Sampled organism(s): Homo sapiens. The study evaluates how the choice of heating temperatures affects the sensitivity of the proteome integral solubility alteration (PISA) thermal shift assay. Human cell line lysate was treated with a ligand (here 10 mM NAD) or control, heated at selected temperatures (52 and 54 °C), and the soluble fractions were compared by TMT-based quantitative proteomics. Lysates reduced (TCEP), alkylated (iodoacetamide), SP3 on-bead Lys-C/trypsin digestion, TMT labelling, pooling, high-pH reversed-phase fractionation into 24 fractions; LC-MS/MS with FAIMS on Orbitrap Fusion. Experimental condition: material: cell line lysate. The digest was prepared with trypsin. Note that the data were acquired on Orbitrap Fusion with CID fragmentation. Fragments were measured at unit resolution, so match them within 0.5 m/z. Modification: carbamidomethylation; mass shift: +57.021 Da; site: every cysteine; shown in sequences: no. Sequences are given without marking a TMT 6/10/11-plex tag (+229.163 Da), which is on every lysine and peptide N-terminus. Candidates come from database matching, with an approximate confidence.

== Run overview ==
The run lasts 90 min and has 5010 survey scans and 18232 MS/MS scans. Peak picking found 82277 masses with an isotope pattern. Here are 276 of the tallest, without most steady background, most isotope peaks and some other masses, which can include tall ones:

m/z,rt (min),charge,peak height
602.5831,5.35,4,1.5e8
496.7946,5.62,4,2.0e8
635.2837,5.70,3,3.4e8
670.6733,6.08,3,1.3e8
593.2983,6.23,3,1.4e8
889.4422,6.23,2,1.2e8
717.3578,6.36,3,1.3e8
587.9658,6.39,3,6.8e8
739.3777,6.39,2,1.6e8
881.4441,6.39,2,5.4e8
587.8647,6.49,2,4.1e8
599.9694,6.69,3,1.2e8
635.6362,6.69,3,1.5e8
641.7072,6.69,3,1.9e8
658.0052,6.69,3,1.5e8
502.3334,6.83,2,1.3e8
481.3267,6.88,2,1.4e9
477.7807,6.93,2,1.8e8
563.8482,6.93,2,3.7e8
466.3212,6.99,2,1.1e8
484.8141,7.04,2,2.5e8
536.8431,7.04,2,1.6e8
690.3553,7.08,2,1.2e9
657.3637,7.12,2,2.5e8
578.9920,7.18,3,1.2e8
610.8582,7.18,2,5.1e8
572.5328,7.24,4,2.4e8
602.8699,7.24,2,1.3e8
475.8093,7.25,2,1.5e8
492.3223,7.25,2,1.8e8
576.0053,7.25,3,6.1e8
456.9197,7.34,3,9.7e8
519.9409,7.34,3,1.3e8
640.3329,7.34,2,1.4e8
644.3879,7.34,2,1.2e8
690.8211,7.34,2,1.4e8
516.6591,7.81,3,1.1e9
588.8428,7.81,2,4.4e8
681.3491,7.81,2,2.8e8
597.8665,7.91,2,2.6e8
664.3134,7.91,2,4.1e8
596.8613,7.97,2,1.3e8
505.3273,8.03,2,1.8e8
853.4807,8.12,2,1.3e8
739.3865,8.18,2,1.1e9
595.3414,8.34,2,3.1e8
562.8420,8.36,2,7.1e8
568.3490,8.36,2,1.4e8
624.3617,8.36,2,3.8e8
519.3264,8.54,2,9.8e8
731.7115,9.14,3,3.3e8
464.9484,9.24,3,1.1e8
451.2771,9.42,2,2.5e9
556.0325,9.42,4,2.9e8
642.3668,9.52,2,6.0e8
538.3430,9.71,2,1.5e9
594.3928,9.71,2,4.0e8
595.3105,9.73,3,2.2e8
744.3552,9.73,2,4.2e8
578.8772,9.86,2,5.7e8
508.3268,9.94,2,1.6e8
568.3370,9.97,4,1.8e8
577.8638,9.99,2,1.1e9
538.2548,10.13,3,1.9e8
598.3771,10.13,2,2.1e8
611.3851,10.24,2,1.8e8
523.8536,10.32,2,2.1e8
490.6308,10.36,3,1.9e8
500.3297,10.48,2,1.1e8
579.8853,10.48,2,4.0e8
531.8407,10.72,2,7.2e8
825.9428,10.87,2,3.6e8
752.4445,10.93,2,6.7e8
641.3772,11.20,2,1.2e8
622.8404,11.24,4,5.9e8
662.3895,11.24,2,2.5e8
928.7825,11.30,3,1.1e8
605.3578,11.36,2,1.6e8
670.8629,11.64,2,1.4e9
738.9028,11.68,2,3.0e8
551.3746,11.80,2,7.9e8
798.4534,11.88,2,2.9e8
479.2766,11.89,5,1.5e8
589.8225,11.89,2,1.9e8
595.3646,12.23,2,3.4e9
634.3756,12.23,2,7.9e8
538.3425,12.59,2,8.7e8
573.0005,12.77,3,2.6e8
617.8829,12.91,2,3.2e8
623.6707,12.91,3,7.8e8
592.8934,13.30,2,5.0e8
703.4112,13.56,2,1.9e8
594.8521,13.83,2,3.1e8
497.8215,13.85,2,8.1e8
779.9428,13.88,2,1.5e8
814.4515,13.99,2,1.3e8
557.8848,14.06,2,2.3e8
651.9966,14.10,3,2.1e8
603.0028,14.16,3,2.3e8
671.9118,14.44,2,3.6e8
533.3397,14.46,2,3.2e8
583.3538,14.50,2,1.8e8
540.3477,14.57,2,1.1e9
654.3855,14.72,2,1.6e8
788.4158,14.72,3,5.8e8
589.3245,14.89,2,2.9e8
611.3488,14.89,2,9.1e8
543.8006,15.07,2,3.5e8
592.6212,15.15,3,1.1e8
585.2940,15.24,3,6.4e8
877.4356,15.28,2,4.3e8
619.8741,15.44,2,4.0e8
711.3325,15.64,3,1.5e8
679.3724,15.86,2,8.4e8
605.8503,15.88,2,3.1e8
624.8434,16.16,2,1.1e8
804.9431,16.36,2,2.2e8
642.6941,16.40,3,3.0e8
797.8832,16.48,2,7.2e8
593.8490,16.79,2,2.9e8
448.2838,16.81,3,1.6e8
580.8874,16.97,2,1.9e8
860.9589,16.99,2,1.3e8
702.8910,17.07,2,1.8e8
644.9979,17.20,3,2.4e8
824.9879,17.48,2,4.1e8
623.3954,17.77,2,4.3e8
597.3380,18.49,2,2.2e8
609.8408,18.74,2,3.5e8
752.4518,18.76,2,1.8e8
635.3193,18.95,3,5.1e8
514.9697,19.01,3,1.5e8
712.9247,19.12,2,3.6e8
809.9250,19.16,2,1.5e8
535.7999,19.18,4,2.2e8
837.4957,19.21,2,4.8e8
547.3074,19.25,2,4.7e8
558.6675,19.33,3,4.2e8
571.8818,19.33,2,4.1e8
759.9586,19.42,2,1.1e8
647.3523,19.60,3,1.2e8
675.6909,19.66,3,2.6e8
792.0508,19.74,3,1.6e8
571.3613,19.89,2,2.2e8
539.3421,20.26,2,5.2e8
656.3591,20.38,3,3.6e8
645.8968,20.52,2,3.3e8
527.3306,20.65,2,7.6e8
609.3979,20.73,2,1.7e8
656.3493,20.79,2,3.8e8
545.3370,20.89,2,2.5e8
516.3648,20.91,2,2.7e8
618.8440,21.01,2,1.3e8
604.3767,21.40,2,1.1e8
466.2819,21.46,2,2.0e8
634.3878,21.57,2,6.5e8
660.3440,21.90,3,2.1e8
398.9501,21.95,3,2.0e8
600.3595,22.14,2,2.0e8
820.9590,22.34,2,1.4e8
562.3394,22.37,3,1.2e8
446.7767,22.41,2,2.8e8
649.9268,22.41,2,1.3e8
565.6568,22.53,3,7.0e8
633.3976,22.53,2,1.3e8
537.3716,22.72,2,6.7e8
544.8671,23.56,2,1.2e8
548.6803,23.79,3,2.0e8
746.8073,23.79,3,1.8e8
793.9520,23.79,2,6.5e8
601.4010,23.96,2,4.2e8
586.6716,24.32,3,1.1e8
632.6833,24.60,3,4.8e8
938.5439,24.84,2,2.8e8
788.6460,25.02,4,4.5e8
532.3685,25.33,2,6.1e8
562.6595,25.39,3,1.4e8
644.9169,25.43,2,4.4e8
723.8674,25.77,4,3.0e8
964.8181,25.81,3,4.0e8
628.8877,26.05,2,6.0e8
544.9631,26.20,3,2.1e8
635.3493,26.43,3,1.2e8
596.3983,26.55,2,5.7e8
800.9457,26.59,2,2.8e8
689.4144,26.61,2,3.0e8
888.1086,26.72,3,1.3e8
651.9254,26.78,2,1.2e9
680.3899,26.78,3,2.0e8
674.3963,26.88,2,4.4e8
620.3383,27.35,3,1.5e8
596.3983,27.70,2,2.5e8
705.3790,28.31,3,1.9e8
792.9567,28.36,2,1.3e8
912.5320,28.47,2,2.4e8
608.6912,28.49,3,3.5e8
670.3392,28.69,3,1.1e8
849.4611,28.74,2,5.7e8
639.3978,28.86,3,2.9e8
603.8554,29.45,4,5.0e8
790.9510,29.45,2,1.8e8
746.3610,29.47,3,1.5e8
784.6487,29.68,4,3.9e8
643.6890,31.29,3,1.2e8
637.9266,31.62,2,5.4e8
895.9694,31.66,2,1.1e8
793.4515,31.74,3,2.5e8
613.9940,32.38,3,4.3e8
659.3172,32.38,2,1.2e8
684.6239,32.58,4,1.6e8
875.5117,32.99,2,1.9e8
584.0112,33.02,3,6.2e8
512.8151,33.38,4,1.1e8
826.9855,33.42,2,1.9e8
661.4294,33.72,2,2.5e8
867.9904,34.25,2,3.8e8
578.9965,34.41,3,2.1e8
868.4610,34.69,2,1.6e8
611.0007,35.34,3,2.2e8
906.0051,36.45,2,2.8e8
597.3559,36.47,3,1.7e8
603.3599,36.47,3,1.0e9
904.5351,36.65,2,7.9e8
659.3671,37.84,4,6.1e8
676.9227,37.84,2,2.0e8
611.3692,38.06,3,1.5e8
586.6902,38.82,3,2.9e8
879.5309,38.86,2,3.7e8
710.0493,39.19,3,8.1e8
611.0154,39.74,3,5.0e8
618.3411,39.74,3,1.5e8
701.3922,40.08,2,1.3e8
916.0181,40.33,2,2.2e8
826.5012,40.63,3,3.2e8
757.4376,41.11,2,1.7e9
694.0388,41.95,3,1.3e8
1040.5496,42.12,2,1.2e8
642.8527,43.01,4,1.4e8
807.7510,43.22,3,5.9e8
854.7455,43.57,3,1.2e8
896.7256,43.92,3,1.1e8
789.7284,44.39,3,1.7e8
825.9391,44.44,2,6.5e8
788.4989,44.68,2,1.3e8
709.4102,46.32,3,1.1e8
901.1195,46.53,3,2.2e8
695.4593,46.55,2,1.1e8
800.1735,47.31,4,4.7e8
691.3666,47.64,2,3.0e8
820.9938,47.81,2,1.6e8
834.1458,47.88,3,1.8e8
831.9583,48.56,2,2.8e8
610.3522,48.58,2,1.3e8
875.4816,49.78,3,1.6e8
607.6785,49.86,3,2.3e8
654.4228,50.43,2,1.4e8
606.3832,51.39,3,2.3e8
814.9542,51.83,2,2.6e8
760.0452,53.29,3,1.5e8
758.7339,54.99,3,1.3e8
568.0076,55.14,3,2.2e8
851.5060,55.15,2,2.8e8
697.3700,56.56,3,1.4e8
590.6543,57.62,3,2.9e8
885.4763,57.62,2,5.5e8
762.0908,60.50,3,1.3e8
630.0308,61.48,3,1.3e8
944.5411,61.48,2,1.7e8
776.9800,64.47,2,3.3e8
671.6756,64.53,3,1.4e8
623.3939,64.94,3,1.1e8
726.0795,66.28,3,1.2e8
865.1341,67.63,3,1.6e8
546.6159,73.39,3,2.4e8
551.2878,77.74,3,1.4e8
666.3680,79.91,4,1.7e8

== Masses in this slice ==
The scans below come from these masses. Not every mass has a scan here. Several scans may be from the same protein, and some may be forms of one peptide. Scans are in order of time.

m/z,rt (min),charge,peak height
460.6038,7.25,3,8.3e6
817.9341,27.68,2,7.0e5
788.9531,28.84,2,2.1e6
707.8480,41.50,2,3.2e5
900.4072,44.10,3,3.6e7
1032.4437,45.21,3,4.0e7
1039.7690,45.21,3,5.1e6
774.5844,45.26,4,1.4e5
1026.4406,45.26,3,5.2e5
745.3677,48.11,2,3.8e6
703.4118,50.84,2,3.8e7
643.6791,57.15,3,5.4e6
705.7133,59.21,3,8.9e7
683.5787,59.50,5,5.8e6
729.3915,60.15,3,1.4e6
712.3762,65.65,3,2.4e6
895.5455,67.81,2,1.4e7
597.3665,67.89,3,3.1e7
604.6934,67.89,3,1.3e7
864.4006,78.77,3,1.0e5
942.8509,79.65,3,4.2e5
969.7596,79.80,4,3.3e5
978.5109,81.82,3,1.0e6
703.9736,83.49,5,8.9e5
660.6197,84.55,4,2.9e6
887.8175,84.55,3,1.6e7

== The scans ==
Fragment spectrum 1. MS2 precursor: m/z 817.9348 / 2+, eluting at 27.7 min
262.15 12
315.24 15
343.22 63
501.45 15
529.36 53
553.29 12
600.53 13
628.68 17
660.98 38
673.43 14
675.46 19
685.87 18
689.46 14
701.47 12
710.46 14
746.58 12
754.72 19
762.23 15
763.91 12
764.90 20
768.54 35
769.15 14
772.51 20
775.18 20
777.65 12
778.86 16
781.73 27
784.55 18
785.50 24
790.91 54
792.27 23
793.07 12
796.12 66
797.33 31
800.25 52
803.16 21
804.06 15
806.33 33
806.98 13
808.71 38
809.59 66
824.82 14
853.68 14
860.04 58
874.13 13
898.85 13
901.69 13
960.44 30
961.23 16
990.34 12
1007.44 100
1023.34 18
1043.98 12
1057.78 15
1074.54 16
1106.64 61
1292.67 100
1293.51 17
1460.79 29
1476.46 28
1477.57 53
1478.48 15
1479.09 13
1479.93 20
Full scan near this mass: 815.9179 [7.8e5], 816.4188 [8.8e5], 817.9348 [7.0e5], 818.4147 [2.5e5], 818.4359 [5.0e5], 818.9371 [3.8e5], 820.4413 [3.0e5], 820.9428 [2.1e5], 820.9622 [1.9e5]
Best candidate: IWVFGGANQSGNR (very high)
Peak assignments: {"a1": 315.24, "b1": 343.22, "a2": 501.45, "b2": 529.36, "a3": 600.53, "y6": 675.46, "y8": 803.16, "p-H2O++": 808.71, "y9": 860.04, "b7": 960.44, "y10-NH3": 990.34, "y10": 1007.44, "b8": 1074.54, "y11": 1106.64, "y12": 1292.67, "y12 13C": 1293.51, "b12": 1460.79}

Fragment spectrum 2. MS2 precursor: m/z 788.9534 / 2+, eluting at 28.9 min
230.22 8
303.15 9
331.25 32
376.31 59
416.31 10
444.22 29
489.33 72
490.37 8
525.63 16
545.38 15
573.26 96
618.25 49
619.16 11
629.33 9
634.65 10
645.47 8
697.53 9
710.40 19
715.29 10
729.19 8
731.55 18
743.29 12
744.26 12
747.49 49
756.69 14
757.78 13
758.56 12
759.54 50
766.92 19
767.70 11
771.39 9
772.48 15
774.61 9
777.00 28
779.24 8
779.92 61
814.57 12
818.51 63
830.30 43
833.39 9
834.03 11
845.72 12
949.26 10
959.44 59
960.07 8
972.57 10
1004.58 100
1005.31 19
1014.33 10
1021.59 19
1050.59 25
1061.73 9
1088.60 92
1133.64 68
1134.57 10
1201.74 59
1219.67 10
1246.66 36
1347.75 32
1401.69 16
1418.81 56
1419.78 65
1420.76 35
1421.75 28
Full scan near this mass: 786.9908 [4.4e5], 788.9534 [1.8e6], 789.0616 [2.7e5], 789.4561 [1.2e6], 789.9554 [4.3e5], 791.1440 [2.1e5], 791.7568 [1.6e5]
Best candidate: TIEWAEEIK (very high)
Peak assignments: {"a1": 303.15, "b1": 331.25, "y1": 376.31, "a2": 416.31, "b2": 444.22, "y2": 489.33, "y2 13C": 490.37, "a3": 545.38, "b3": 573.26, "y3": 618.25, "y3 13C": 619.16, "y4": 747.49, "b4": 759.54, "p-H2O++": 779.92, "y5": 818.51, "b5": 830.30, "b6": 959.44, "y6": 1004.58, "b7": 1088.60, "y7": 1133.64, "y7 13C": 1134.57, "b8": 1201.74, "y8": 1246.66}

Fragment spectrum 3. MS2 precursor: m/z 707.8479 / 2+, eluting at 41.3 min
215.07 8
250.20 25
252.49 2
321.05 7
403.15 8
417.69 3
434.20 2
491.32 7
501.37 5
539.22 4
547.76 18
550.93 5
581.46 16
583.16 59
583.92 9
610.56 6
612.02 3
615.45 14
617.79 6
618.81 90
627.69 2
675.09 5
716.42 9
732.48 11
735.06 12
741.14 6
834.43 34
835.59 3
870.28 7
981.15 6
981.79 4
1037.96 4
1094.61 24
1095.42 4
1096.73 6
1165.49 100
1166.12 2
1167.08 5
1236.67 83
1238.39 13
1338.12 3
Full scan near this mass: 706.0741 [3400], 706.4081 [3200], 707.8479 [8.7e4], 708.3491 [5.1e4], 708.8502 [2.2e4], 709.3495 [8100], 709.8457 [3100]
Best candidate: FDDGAVFLAAC (very high)
Peak assignments: {"y2": 250.20, "y3": 321.05, "y4": 434.20, "y5": 581.46, "b6": 834.43, "b6 13C": 835.59, "b8": 1094.61, "b8 13C": 1095.42, "b9": 1165.49, "b10": 1236.67}

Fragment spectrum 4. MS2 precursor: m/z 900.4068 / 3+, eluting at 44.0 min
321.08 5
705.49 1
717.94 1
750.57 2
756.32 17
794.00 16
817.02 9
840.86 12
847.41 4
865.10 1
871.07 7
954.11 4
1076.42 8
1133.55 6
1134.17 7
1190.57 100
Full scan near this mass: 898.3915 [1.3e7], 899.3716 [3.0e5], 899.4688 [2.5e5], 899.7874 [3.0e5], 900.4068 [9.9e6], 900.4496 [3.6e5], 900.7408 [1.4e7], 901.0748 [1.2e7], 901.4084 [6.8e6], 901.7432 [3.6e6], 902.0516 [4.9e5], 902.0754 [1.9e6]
Best candidate: NPTDAYQLNYDMHNPFDICAA (high)
Peak assignments: {"y3": 321.08, "y14++": 840.86, "b14++": 954.11, "b16++": 1076.42, "b17++": 1133.55}

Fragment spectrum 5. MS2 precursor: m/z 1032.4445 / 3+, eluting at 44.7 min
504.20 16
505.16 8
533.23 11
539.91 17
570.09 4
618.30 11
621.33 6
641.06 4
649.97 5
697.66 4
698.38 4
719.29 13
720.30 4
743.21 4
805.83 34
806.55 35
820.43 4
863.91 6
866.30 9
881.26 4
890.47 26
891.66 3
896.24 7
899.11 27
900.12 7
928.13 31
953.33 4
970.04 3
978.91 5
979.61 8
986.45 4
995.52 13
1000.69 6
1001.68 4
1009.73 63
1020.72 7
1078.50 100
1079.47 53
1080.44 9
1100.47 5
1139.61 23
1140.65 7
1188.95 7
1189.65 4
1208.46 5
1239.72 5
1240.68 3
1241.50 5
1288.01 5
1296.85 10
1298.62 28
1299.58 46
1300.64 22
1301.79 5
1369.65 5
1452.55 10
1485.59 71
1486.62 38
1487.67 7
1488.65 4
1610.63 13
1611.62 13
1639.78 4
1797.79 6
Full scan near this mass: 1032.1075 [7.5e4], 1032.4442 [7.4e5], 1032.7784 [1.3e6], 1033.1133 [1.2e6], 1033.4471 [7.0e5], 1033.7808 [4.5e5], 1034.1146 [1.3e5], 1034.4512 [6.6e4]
Best candidate: DGSDYEGWCWPGSAGYPDFTNPTMR (very high)
Peak assignments: {"y4": 504.20, "y9++": 539.91, "y5": 618.30, "y10++": 621.33, "y11++": 649.97, "y6": 719.29, "y6 13C": 720.30, "y15++": 805.83, "b12++": 820.43, "b13++": 863.91, "y7": 866.30, "b6": 896.24, "y16++": 899.11, "b15++": 928.13, "b7": 953.33, "y17-H2O++": 970.04, "y17++": 978.91, "b16++": 1009.73, "y9": 1078.50, "y9 13C": 1079.47, "y19++": 1100.47, "b8": 1139.61, "b8 13C": 1140.65, "b19++": 1188.95, "b20++": 1239.72, "y10": 1241.50, "b21++": 1296.85, "y11": 1298.62, "b9": 1299.58, "b9 13C": 1300.64, "y12": 1369.65, "b24-H2O++ or b24-NH3++": 1452.55, "b10": 1485.59, "b10 13C": 1486.62, "y15": 1610.63, "y15 13C": 1611.62, "b12": 1639.78, "b14": 1797.79}

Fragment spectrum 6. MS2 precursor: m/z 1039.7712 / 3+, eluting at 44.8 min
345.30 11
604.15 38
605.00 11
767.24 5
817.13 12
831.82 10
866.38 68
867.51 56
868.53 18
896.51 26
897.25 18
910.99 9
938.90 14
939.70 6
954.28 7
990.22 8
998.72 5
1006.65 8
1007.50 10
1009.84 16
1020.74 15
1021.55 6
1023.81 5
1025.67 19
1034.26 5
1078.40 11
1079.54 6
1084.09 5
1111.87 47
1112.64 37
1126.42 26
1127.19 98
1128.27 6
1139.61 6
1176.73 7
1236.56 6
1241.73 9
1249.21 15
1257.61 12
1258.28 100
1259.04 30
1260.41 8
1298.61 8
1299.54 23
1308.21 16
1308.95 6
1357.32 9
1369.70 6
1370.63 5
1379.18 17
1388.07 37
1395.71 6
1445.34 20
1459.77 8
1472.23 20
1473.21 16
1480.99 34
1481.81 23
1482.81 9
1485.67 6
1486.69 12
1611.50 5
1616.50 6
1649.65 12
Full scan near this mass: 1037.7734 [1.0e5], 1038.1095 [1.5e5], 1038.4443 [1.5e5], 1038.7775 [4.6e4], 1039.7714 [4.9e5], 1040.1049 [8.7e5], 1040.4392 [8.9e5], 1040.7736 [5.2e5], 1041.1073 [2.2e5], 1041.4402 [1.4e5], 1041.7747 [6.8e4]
Best candidate: unassigned

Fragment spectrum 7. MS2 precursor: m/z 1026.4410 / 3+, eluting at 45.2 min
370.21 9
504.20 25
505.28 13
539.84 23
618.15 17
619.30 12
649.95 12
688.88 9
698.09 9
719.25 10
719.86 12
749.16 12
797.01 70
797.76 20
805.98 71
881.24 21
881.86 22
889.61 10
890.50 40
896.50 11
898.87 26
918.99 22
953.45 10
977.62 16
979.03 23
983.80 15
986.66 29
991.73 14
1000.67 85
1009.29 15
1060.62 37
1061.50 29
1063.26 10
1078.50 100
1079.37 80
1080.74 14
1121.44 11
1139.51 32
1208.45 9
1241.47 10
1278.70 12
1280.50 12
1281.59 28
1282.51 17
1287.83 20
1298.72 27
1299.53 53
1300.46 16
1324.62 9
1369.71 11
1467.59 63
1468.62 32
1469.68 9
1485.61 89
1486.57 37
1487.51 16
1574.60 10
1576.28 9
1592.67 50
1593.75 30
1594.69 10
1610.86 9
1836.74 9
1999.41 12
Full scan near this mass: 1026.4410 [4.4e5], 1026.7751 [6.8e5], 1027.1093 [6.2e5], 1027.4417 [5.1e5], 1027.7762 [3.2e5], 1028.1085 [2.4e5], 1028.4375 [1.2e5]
Best candidate: no confident match

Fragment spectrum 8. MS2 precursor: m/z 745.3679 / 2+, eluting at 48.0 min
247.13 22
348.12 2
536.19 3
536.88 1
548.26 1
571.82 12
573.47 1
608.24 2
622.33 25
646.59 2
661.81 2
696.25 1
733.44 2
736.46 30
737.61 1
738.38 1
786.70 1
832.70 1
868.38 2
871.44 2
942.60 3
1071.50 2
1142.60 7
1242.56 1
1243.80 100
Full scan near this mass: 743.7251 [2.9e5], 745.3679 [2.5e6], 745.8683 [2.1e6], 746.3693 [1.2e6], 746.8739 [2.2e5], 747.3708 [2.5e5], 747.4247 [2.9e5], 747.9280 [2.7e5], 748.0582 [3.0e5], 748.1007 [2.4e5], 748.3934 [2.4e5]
Best candidate: MSLFYAEATPM (very high)
Peak assignments: {"y2": 247.13, "y3": 348.12, "p-H2O++": 736.46, "b5": 871.44, "b6": 942.60, "b8": 1142.60, "b9": 1243.80}

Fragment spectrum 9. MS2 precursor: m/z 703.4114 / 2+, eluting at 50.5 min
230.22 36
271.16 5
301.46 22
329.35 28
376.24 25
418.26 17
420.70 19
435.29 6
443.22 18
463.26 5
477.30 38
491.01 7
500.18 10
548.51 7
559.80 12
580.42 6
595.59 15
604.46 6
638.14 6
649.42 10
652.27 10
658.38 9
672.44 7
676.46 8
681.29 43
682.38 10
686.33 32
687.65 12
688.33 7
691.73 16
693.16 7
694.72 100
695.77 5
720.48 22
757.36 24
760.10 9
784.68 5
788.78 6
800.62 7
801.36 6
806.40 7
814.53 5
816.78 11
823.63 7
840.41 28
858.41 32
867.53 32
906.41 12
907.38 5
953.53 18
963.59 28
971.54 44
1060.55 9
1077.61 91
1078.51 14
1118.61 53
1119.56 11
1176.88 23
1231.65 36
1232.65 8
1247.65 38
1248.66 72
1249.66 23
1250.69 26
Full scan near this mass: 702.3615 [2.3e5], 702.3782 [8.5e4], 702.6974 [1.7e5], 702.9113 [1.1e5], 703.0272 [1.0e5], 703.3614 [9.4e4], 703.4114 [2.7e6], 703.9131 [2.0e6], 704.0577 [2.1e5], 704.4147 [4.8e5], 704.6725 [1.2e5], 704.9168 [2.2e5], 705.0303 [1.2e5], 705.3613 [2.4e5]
Best candidate: VNGWATLFLR (very high)
Peak assignments: {"y2-NH3": 271.16, "b1": 329.35, "y3-NH3": 418.26, "y3": 435.29, "b2": 443.22, "b3": 500.18, "y4": 548.51, "y5": 649.42, "a4": 658.38, "b4": 686.33, "p-H2O++": 694.72, "y6": 720.48, "b5": 757.36, "b6-H2O": 840.41, "b6": 858.41, "y7": 906.41, "y7 13C": 907.38, "b7-H2O": 953.53, "y8": 963.59, "b7": 971.54, "y9-NH3": 1060.55, "y9": 1077.61, "y9 13C": 1078.51, "b8": 1118.61, "b8 13C": 1119.56, "b9": 1231.65, "b9 13C": 1232.65}

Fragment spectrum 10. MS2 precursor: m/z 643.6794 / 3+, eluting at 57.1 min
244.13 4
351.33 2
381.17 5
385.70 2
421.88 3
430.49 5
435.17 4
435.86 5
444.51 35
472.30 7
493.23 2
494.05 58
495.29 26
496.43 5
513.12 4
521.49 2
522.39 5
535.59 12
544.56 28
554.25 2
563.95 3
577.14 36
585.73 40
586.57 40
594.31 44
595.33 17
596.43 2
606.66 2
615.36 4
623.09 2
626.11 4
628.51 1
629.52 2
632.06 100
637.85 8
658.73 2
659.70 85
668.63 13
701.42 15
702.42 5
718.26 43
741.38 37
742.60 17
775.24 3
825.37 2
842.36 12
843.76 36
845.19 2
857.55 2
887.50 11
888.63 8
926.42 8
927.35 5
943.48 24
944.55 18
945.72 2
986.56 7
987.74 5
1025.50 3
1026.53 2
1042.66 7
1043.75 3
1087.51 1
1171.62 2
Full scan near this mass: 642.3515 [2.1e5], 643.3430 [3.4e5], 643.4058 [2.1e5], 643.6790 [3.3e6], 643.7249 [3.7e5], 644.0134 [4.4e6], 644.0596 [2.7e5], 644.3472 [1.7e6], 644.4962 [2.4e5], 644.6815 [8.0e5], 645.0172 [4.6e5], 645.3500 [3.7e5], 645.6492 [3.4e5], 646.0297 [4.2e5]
Best candidate: IPNFWVTTFVNHPQ (very high)
Peak assignments: {"y2": 244.13, "y3": 381.17, "y7++": 421.88, "y8++": 472.30, "b7-H2O++": 535.59, "b7++": 544.56, "b3": 554.25, "y5": 594.31, "y5 13C": 595.33, "b9-H2O++": 659.70, "b9++": 668.63, "b4": 701.42, "b4 13C": 702.42, "b10++": 718.26, "y6": 741.38, "y7": 842.36, "b12++": 843.76, "b5": 887.50, "b5 13C": 888.63, "y8-NH3": 926.42, "y8-NH3 13C": 927.35, "y8": 943.48, "y8 13C": 944.55, "b6": 986.56, "b6 13C": 987.74, "y9-NH3": 1025.50, "y9-NH3 13C": 1026.53, "y9": 1042.66, "y9 13C": 1043.75}

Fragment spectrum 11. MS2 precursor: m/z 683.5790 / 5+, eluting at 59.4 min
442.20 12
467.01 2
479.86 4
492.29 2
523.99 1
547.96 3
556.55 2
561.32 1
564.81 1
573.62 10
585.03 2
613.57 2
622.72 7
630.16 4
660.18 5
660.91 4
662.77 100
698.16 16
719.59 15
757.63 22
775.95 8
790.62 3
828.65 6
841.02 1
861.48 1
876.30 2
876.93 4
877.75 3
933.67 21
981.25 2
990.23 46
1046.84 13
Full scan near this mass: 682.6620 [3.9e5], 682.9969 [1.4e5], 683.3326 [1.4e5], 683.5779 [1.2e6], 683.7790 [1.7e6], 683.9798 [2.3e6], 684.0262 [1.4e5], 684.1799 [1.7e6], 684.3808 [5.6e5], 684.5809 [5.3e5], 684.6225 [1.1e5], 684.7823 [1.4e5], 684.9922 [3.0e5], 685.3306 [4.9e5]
Best candidate: NLSSDDANVLVWHALLLPDQPPYHLK (high)
Peak assignments: {"y7++": 556.55, "b9++": 573.62, "y9++": 662.77, "y11++": 775.95}

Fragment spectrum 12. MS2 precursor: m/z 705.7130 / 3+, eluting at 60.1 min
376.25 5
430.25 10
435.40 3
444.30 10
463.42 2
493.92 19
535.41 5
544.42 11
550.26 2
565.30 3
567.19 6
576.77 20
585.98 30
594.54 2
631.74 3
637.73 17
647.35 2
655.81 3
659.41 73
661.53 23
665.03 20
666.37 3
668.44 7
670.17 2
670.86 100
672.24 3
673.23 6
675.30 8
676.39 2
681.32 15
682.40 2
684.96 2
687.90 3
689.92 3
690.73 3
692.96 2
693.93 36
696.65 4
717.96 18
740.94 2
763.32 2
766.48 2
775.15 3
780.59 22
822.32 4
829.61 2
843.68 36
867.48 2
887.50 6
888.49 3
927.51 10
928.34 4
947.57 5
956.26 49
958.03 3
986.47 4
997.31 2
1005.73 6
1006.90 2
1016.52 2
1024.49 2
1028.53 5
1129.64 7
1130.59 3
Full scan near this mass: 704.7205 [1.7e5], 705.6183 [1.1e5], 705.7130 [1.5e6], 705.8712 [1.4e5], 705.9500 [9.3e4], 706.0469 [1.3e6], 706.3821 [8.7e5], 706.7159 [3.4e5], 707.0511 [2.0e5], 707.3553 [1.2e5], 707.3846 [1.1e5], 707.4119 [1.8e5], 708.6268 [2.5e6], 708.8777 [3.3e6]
Compared with scan 10, the neutral mass is about 186.10 Da heavier. The peaks in common include scan 10's b5, b7++, b9++, b10++ and b12++. Shifted by that mass: that scan's y2 to 430.25 (y4 here), y5 to 780.59 (y7 here), y6 to 927.51 (y8 here), y7 to 1028.53 (y9 here), y8 to 1129.64 (y10 here).
Best candidate: IPNFWVTTFVNHPQVS (very high)
Peak assignments: {"y4": 430.25, "b5++": 444.30, "b6++": 493.92, "b7++": 544.42, "y5-NH3": 550.26, "y10++": 565.30, "b8-H2O++": 585.98, "b9-H2O++": 659.41, "b9++": 668.44, "y6": 681.32, "y6 13C": 682.40, "b10++": 717.96, "y7": 780.59, "b12++": 843.68, "b5": 887.50, "b5 13C": 888.49, "y8": 927.51, "y8 13C": 928.34, "b14++": 956.26, "b15++": 1005.73, "y9": 1028.53, "y10": 1129.64, "y10 13C": 1130.59}

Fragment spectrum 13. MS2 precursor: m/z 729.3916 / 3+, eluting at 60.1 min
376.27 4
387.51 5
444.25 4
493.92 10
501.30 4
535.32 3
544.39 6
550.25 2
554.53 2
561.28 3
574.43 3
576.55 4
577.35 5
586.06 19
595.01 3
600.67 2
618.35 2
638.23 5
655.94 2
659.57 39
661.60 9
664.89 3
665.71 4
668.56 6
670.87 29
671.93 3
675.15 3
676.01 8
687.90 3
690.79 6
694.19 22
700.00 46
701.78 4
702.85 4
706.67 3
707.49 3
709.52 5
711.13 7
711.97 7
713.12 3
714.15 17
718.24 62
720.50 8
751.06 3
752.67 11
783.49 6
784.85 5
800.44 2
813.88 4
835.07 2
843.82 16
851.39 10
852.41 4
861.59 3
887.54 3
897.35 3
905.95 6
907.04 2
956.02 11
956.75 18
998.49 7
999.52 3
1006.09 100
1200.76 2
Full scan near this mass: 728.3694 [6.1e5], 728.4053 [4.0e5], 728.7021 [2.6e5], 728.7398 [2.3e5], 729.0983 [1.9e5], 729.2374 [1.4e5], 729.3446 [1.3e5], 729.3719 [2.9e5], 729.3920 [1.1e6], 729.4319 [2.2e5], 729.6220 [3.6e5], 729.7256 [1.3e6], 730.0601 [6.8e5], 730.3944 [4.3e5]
Compared with scan 12, this peptide measures about 71.04 Da heavier. Shared peaks include scan 12's b5, b6++, b10++, b12++ and b14++. Moved by the same mass: scan 12's y4 to 501.30 (y5 here), y7 to 851.39 (y8 here), y8 to 998.49 (y9 here).
Best candidate: IPNFWVTTFVNHPQVSA (high)
Peak assignments: {"b6++": 493.92, "y5": 501.30, "y10++": 550.25, "b8-H2O++": 586.06, "y6": 638.23, "b9-H2O++": 659.57, "b10++": 718.24, "b12++": 843.82, "y8": 851.39, "y8 13C": 852.41, "b5": 887.54, "b14++": 956.02, "y9": 998.49, "y9 13C": 999.52}

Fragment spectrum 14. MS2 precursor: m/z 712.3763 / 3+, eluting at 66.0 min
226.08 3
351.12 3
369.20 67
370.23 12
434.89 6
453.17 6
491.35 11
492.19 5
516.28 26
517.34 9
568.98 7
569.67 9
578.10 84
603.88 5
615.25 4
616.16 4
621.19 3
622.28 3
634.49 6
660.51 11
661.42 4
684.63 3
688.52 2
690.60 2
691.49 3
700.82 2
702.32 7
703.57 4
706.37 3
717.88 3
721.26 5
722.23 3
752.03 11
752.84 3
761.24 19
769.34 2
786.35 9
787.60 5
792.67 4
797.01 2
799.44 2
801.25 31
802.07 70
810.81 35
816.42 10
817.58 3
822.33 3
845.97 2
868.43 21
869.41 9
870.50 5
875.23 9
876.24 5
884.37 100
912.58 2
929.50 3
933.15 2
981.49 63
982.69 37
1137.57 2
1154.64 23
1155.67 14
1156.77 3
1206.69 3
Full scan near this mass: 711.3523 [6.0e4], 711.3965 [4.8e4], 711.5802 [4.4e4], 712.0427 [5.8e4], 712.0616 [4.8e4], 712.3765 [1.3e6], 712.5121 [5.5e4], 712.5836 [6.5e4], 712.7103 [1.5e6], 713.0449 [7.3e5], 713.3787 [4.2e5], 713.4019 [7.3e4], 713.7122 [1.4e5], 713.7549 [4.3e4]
Best candidate: GDGFDFLPQLNSVFPPR (very high)
Peak assignments: {"y3": 369.20, "y3 13C": 370.23, "b7++": 491.35, "y4": 516.28, "y4 13C": 517.34, "y10++": 578.10, "b9++": 603.88, "y5": 615.25, "y11++": 634.49, "b10++": 660.51, "y6": 702.32, "b5": 721.26, "b12-H2O++": 752.03, "b12++": 761.24, "b13-H2O++": 801.25, "b13++": 810.81, "y7": 816.42, "y7 13C": 817.58, "b6": 868.43, "b6 13C": 869.41, "b14-H2O++": 875.23, "b14++": 884.37, "y8": 929.50, "b7": 981.49, "b7 13C": 982.69, "y10-NH3": 1137.57, "y10": 1154.64, "y10 13C": 1155.67, "b9": 1206.69}

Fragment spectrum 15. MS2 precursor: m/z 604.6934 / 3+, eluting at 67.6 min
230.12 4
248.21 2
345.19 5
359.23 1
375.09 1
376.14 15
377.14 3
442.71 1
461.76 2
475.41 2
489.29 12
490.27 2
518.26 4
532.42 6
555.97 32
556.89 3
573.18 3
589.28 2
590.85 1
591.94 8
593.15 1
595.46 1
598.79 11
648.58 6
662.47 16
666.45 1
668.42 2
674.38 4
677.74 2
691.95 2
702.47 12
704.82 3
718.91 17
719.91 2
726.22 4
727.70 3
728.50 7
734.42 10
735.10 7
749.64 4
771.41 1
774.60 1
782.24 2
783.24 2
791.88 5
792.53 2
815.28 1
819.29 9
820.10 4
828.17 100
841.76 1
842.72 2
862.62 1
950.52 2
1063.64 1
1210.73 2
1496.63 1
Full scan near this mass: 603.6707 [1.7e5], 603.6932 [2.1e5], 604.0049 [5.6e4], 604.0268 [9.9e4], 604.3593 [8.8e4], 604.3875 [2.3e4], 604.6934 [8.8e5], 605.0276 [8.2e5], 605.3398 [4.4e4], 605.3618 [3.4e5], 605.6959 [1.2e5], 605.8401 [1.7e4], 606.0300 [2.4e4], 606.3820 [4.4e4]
Best candidate: unknown

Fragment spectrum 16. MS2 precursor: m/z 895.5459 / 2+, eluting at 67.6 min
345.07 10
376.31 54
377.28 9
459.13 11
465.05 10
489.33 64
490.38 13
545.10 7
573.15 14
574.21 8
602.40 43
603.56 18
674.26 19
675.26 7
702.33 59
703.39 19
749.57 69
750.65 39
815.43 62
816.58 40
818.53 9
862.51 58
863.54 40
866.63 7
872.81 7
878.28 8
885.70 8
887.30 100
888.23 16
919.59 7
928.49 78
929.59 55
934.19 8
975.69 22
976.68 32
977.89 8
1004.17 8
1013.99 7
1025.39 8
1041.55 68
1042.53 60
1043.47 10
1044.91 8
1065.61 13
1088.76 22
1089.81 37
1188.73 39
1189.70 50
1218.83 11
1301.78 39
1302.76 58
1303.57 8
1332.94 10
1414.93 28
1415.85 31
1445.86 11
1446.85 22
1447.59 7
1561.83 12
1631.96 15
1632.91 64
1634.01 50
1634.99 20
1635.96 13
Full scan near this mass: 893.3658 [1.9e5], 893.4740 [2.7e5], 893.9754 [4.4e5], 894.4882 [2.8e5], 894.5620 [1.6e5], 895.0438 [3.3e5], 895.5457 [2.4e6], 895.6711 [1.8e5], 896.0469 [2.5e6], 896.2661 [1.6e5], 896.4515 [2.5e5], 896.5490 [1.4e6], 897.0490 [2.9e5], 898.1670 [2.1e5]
Best candidate: DNNELLLFILK (very high)
Peak assignments: {"b1": 345.07, "y1": 376.31, "y1 13C": 377.28, "b2": 459.13, "y2": 489.33, "y2 13C": 490.38, "b3": 573.15, "y3": 602.40, "y3 13C": 603.56, "a4": 674.26, "b4": 702.33, "b4 13C": 703.39, "y4": 749.57, "y4 13C": 750.65, "b5": 815.43, "b5 13C": 816.58, "y5": 862.51, "y5 13C": 863.54, "b6": 928.49, "b6 13C": 929.59, "y6": 975.69, "b7": 1041.55, "y7": 1088.76, "b8": 1188.73, "b9": 1301.78, "b10": 1414.93, "y10": 1445.86}

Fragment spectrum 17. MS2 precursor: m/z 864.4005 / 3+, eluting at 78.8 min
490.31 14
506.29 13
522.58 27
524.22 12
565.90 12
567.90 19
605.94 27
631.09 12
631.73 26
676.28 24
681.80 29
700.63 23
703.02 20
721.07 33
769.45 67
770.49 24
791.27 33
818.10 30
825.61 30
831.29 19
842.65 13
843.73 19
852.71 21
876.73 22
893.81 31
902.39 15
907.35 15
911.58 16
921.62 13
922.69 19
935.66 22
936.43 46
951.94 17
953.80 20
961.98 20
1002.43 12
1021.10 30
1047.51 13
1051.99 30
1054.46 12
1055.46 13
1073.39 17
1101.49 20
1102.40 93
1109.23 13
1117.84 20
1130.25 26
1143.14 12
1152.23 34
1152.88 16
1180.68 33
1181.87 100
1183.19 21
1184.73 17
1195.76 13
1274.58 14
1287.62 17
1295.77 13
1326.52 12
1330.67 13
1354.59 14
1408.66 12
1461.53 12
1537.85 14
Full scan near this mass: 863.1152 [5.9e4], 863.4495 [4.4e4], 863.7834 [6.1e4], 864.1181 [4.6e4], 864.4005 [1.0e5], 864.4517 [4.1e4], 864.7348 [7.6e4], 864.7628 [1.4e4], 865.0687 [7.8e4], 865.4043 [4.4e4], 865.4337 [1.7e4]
Best candidate: EFGIDPQNMFEFWDW[Dioxidation]VGGR (moderate); alternatively EFGIDPQNMFEFW[Dioxidation]DWVGGR (very low)
Peak assignments for the leading candidate: {"y5": 605.94, "b9++": 631.09, "b4": 676.28, "y6-H2O": 703.02, "y6": 721.07, "b11++": 769.45, "b5": 791.27, "b12++": 842.65, "y7": 907.35, "b13++": 936.43, "y8": 1054.46, "b15++": 1102.40, "b8": 1130.25, "b16++": 1152.23, "b17++": 1180.68, "y9": 1183.19, "y11": 1461.53}

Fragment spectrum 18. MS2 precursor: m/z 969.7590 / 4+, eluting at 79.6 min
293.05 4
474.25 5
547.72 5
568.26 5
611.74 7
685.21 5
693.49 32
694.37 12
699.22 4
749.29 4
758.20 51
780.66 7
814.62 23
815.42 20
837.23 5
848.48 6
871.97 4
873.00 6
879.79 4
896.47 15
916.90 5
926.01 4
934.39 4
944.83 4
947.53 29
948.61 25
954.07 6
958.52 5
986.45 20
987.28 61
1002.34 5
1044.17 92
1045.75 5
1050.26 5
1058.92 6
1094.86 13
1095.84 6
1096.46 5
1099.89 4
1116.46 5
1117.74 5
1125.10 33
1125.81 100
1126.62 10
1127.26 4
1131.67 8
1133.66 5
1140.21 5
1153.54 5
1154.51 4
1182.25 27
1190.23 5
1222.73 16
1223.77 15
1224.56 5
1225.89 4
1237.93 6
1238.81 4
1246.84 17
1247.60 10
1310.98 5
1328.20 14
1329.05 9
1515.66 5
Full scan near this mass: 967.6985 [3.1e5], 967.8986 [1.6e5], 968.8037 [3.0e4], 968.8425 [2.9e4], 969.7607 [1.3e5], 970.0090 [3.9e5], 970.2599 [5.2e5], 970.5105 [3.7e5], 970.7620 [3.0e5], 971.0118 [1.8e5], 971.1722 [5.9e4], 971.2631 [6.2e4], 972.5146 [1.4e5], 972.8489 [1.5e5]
Best candidate: LYNLDVFQYELYNPMALYGSVPVLLAHNPHR (high)
Peak assignments: {"b9++": 693.49, "b10++": 758.20, "y14++": 780.66, "b11++": 814.62, "y15++": 837.23, "b5": 848.48, "b6": 947.53, "y18++": 986.45, "b7": 1094.86, "b7 13C": 1095.84, "y20++": 1125.10, "y10": 1153.54, "y10 13C": 1154.51, "b8": 1222.73, "b8 13C": 1223.77}

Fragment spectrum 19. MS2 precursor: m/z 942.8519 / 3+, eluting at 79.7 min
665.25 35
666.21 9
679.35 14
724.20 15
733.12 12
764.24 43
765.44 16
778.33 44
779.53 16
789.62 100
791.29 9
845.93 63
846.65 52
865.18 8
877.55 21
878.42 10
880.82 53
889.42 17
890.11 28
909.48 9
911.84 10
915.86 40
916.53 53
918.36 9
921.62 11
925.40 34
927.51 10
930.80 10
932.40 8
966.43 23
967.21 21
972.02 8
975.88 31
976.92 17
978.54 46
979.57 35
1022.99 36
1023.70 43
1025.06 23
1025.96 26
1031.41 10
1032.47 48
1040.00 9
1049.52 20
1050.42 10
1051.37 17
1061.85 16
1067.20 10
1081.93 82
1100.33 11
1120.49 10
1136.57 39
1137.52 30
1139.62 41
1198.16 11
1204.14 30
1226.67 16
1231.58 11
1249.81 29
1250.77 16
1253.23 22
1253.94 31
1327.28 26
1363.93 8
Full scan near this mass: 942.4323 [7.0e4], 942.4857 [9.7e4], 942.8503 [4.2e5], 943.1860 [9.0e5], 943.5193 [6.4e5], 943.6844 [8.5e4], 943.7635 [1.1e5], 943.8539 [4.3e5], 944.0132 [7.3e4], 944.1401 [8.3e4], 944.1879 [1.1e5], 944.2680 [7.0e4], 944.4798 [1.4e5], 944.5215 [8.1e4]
Best candidate: AQHIVPCTISQLLSATLVDEVFR (very high)
Peak assignments: {"y5": 665.25, "y5 13C": 666.21, "b4": 679.35, "b11++": 733.12, "y6": 764.24, "y6 13C": 765.44, "b5": 778.33, "b5 13C": 779.53, "y14++ or b12++": 789.62, "y15++ or b13++": 845.93, "y7": 877.55, "y7 13C": 878.42, "b14++": 889.42, "b15++": 925.40, "b16++": 975.88, "y8": 978.54, "y8 13C": 979.57, "y18++": 1025.06, "b17++ or y9-NH3": 1032.47, "y9": 1049.52, "y9 13C": 1050.42, "b18++": 1081.93, "y10 or b8": 1136.57, "b19++": 1139.62, "b9-H2O or y11-H2O": 1231.58, "b9 or y11": 1249.81, "b21++": 1253.23}

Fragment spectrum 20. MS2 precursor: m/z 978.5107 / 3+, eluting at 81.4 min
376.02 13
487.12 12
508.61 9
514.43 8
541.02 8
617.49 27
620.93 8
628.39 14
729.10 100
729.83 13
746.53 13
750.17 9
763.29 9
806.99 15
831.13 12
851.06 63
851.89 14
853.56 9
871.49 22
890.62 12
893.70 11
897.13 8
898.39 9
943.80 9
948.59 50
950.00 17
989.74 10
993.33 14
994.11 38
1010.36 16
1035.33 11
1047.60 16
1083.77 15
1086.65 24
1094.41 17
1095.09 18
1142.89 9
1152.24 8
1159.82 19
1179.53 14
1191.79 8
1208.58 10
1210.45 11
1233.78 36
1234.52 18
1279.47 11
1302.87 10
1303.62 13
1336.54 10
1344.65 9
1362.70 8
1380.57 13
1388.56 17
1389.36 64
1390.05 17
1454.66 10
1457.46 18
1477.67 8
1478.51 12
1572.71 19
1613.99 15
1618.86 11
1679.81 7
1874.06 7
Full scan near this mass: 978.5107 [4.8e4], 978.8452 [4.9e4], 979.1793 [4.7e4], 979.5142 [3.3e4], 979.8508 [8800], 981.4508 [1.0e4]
Best candidate: VGQTAFDVADEDILGYLEELQK + a sodium ion in place of a proton (+21.982 Da) (site open) (high)
Peak assignments: {"b3": 514.43, "y3": 617.49, "y10++": 729.10, "y4": 746.53, "y12++": 851.06, "b7": 948.59, "b8": 1047.60, "b10": 1233.78, "y21++": 1303.62, "b11": 1362.70, "b12": 1477.67}

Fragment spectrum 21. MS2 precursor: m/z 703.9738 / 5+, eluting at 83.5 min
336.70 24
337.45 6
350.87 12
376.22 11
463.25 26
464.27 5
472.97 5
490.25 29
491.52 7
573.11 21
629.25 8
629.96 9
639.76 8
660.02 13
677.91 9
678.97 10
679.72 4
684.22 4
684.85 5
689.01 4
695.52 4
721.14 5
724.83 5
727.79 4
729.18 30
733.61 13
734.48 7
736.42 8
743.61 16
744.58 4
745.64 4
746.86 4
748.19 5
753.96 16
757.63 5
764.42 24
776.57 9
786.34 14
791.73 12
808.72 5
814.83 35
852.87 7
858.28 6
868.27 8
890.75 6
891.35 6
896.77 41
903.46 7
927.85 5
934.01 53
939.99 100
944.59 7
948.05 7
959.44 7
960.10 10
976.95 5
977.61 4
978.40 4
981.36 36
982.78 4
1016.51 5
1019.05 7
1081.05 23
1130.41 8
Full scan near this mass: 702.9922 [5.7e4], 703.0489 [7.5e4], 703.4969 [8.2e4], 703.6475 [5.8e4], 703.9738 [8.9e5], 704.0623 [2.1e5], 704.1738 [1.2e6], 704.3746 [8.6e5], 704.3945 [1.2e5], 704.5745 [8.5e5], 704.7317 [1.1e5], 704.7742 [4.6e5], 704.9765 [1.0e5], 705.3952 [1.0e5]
Best candidate: IM[Oxidation]PLEDMNEFTTHILEVINAHM[Oxidation]VLSK (high); alternatively IMPLEDM[Oxidation]NEFTTHILEVINAHM[Oxidation]VLSK (very low)
Peak assignments for the leading candidate: {"b4++": 350.87, "y1": 376.22, "y2": 463.25, "y2 13C": 464.27, "b2": 490.25, "y8++": 573.11, "b9++": 660.02, "y17+++ or b10++": 733.61, "y11++": 743.61, "y18+++": 776.57, "y19+++": 814.83, "y21+++": 896.77, "b6": 944.59}

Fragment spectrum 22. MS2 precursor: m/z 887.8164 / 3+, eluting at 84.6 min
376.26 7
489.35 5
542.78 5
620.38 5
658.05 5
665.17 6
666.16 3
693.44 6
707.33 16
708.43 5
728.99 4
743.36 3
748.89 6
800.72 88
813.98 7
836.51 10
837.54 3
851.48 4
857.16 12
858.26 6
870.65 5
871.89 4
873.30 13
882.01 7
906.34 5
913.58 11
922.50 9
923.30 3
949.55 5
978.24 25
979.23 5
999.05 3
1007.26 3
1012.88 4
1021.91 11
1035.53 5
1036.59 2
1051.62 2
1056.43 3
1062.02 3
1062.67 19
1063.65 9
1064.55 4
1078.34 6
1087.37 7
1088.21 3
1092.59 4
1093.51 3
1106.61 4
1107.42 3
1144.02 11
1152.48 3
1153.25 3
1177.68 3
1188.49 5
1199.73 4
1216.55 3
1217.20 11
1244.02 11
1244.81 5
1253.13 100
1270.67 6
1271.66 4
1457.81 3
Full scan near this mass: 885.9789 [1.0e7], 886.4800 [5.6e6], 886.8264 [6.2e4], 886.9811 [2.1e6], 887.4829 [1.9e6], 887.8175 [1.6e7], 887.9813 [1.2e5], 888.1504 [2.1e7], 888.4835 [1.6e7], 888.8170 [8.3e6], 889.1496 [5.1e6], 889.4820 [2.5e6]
Best candidate: GYTNWAIGLSVADLIESMLK and a sodium ion in place of a proton (+21.982 Da), position not fixed by the fragments (high)
Peak assignments: {"y1": 376.26, "y2": 489.35, "y3": 620.38, "y4": 707.33, "y4 13C": 708.43, "y11++": 728.99, "b13++": 800.72, "y13++": 813.98, "y5": 836.51, "y5 13C": 837.54, "b5": 851.48, "b14++": 857.16, "y14++": 870.65, "b15++": 913.58, "b6": 922.50, "y6": 949.55, "b16++": 978.24, "y16++": 999.05, "b17++": 1021.91, "b7": 1035.53, "b7 13C": 1036.59, "y7": 1062.67, "y7 13C": 1063.65, "b8": 1092.59, "b8 13C": 1093.51, "y18++": 1106.61, "b19++": 1144.02, "a9": 1177.68, "y8": 1199.73, "y9": 1270.67, "y9 13C": 1271.66}

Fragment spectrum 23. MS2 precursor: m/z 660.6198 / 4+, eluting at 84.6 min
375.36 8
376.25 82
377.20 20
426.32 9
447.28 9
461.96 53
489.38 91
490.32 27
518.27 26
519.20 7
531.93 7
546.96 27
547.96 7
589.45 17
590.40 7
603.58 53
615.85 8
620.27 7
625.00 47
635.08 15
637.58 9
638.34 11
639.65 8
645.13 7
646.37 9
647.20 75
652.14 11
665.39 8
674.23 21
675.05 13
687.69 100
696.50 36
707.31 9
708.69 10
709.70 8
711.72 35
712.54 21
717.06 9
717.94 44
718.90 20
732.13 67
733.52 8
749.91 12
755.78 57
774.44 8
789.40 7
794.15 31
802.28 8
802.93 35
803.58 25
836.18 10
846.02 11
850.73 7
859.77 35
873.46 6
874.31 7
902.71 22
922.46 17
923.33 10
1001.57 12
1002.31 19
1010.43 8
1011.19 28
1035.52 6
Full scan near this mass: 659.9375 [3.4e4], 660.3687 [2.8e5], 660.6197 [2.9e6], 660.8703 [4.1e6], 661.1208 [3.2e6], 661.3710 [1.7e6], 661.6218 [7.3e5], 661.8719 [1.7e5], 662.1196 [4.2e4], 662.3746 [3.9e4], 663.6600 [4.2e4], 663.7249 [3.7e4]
Against scan 22, this peptide measures about 21.98 Da lighter. Recurring here: that scan's b6, b7, y1, y2, y3 and y4. Moved by the same mass, divided by the ion's charge: scan 22's b13++ to 789.40, b14++ to 846.02, b15++ to 902.71, y11++ to 717.94, y13++ to 802.93.
Best candidate: GYTNWAIGLSVADLIESMLK (very high)
Peak assignments: {"y1": 376.25, "y1 13C": 377.20, "y2": 489.38, "y2 13C": 490.32, "y7++": 531.93, "y8++": 589.45, "y3": 620.27, "y9++": 625.00, "b10++": 647.20, "b4": 665.39, "b11++": 696.50, "y4": 707.31, "y11++": 717.94, "b12++": 732.13, "y12++": 774.44, "b13++": 789.40, "y13++": 802.93, "b14++": 846.02, "y14++": 859.77, "b15++": 902.71, "b6": 922.46, "b6 13C": 923.33, "b17-H2O++": 1001.57, "b7": 1035.52}

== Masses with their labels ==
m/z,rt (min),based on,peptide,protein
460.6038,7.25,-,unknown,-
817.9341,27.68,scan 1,IWVFGGANQSGNR,RABEPK
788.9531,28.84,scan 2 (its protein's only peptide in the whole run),TIEWAEEIK,UBAP1 (rests on one peptide)
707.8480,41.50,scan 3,FDDGAVFLAAC,PPP1R12A
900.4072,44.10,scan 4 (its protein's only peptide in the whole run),NPTDAYQLNYDMHNPFDICAA,COPA (rests on one peptide)
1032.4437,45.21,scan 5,DGSDYEGWCWPGSAGYPDFTNPTMR,GANAB
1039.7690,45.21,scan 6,unknown,-
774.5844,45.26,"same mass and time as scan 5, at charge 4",DGSDYEGWCWPGSAGYPDFTNPTMR,GANAB
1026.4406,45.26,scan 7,unknown,-
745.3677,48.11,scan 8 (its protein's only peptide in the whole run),MSLFYAEATPM,CYRIB (or a close relative) (rests on one peptide)
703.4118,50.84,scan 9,VNGWATLFLR,ITGA3
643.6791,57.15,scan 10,IPNFWVTTFVNHPQ,SET
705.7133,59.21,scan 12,IPNFWVTTFVNHPQVS,SET
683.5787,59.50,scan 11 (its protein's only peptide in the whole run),NLSSDDANVLVWHALLLPDQPPYHLK,UBE2L6 (rests on one peptide)
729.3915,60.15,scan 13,IPNFWVTTFVNHPQVSA,SET
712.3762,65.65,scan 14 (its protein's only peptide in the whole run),GDGFDFLPQLNSVFPPR,NEDD1 (rests on one peptide)
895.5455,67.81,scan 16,DNNELLLFILK,MCM2
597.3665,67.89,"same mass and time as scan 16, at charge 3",DNNELLLFILK,MCM2
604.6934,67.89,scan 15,unknown,-
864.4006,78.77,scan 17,EFGIDPQNMFEFWDW[Dioxidation]VGGR (site uncertain),GPI
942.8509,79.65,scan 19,AQHIVPCTISQLLSATLVDEVFR,RPA2
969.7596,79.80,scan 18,LYNLDVFQYELYNPMALYGSVPVLLAHNPHR,GANAB
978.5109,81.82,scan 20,VGQTAFDVADEDILGYLEELQK with a sodium ion in place of a proton (+21.982 Da) (unlocalised),PPP1R12A
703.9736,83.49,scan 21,IM[Oxidation]PLEDMNEFTTHILEVINAHM[Oxidation]VLSK (site uncertain),RPA2
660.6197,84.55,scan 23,GYTNWAIGLSVADLIESMLK,LDHB
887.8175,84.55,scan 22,"GYTNWAIGLSVADLIESMLK and a sodium ion in place of a proton (+21.982 Da), position not fixed by the fragments",LDHB

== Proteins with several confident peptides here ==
- Scans 3 and 20: 2 peptides of Protein phosphatase 1 regulatory subunit 12A (PPP1R12A, O14974). These scans cover residues 38-48 and 264-285 of its 1030 residues.
- Scans 5 and 18: 2 peptides of Neutral alpha-glucosidase AB (GANAB, Q14697). These scans cover residues 279-309 and 494-518 of its 944 residues.
- Scans 10, 12 and 13: 3 peptides of Protein SET (SET, Q01105). These scans cover residues 91-107 of its 290 residues.
- Scans 19 and 21: 2 peptides of Replication protein A 32 kDa subunit (RPA2, P15927). These scans cover residues 43-65 and 146-171 of its 270 residues.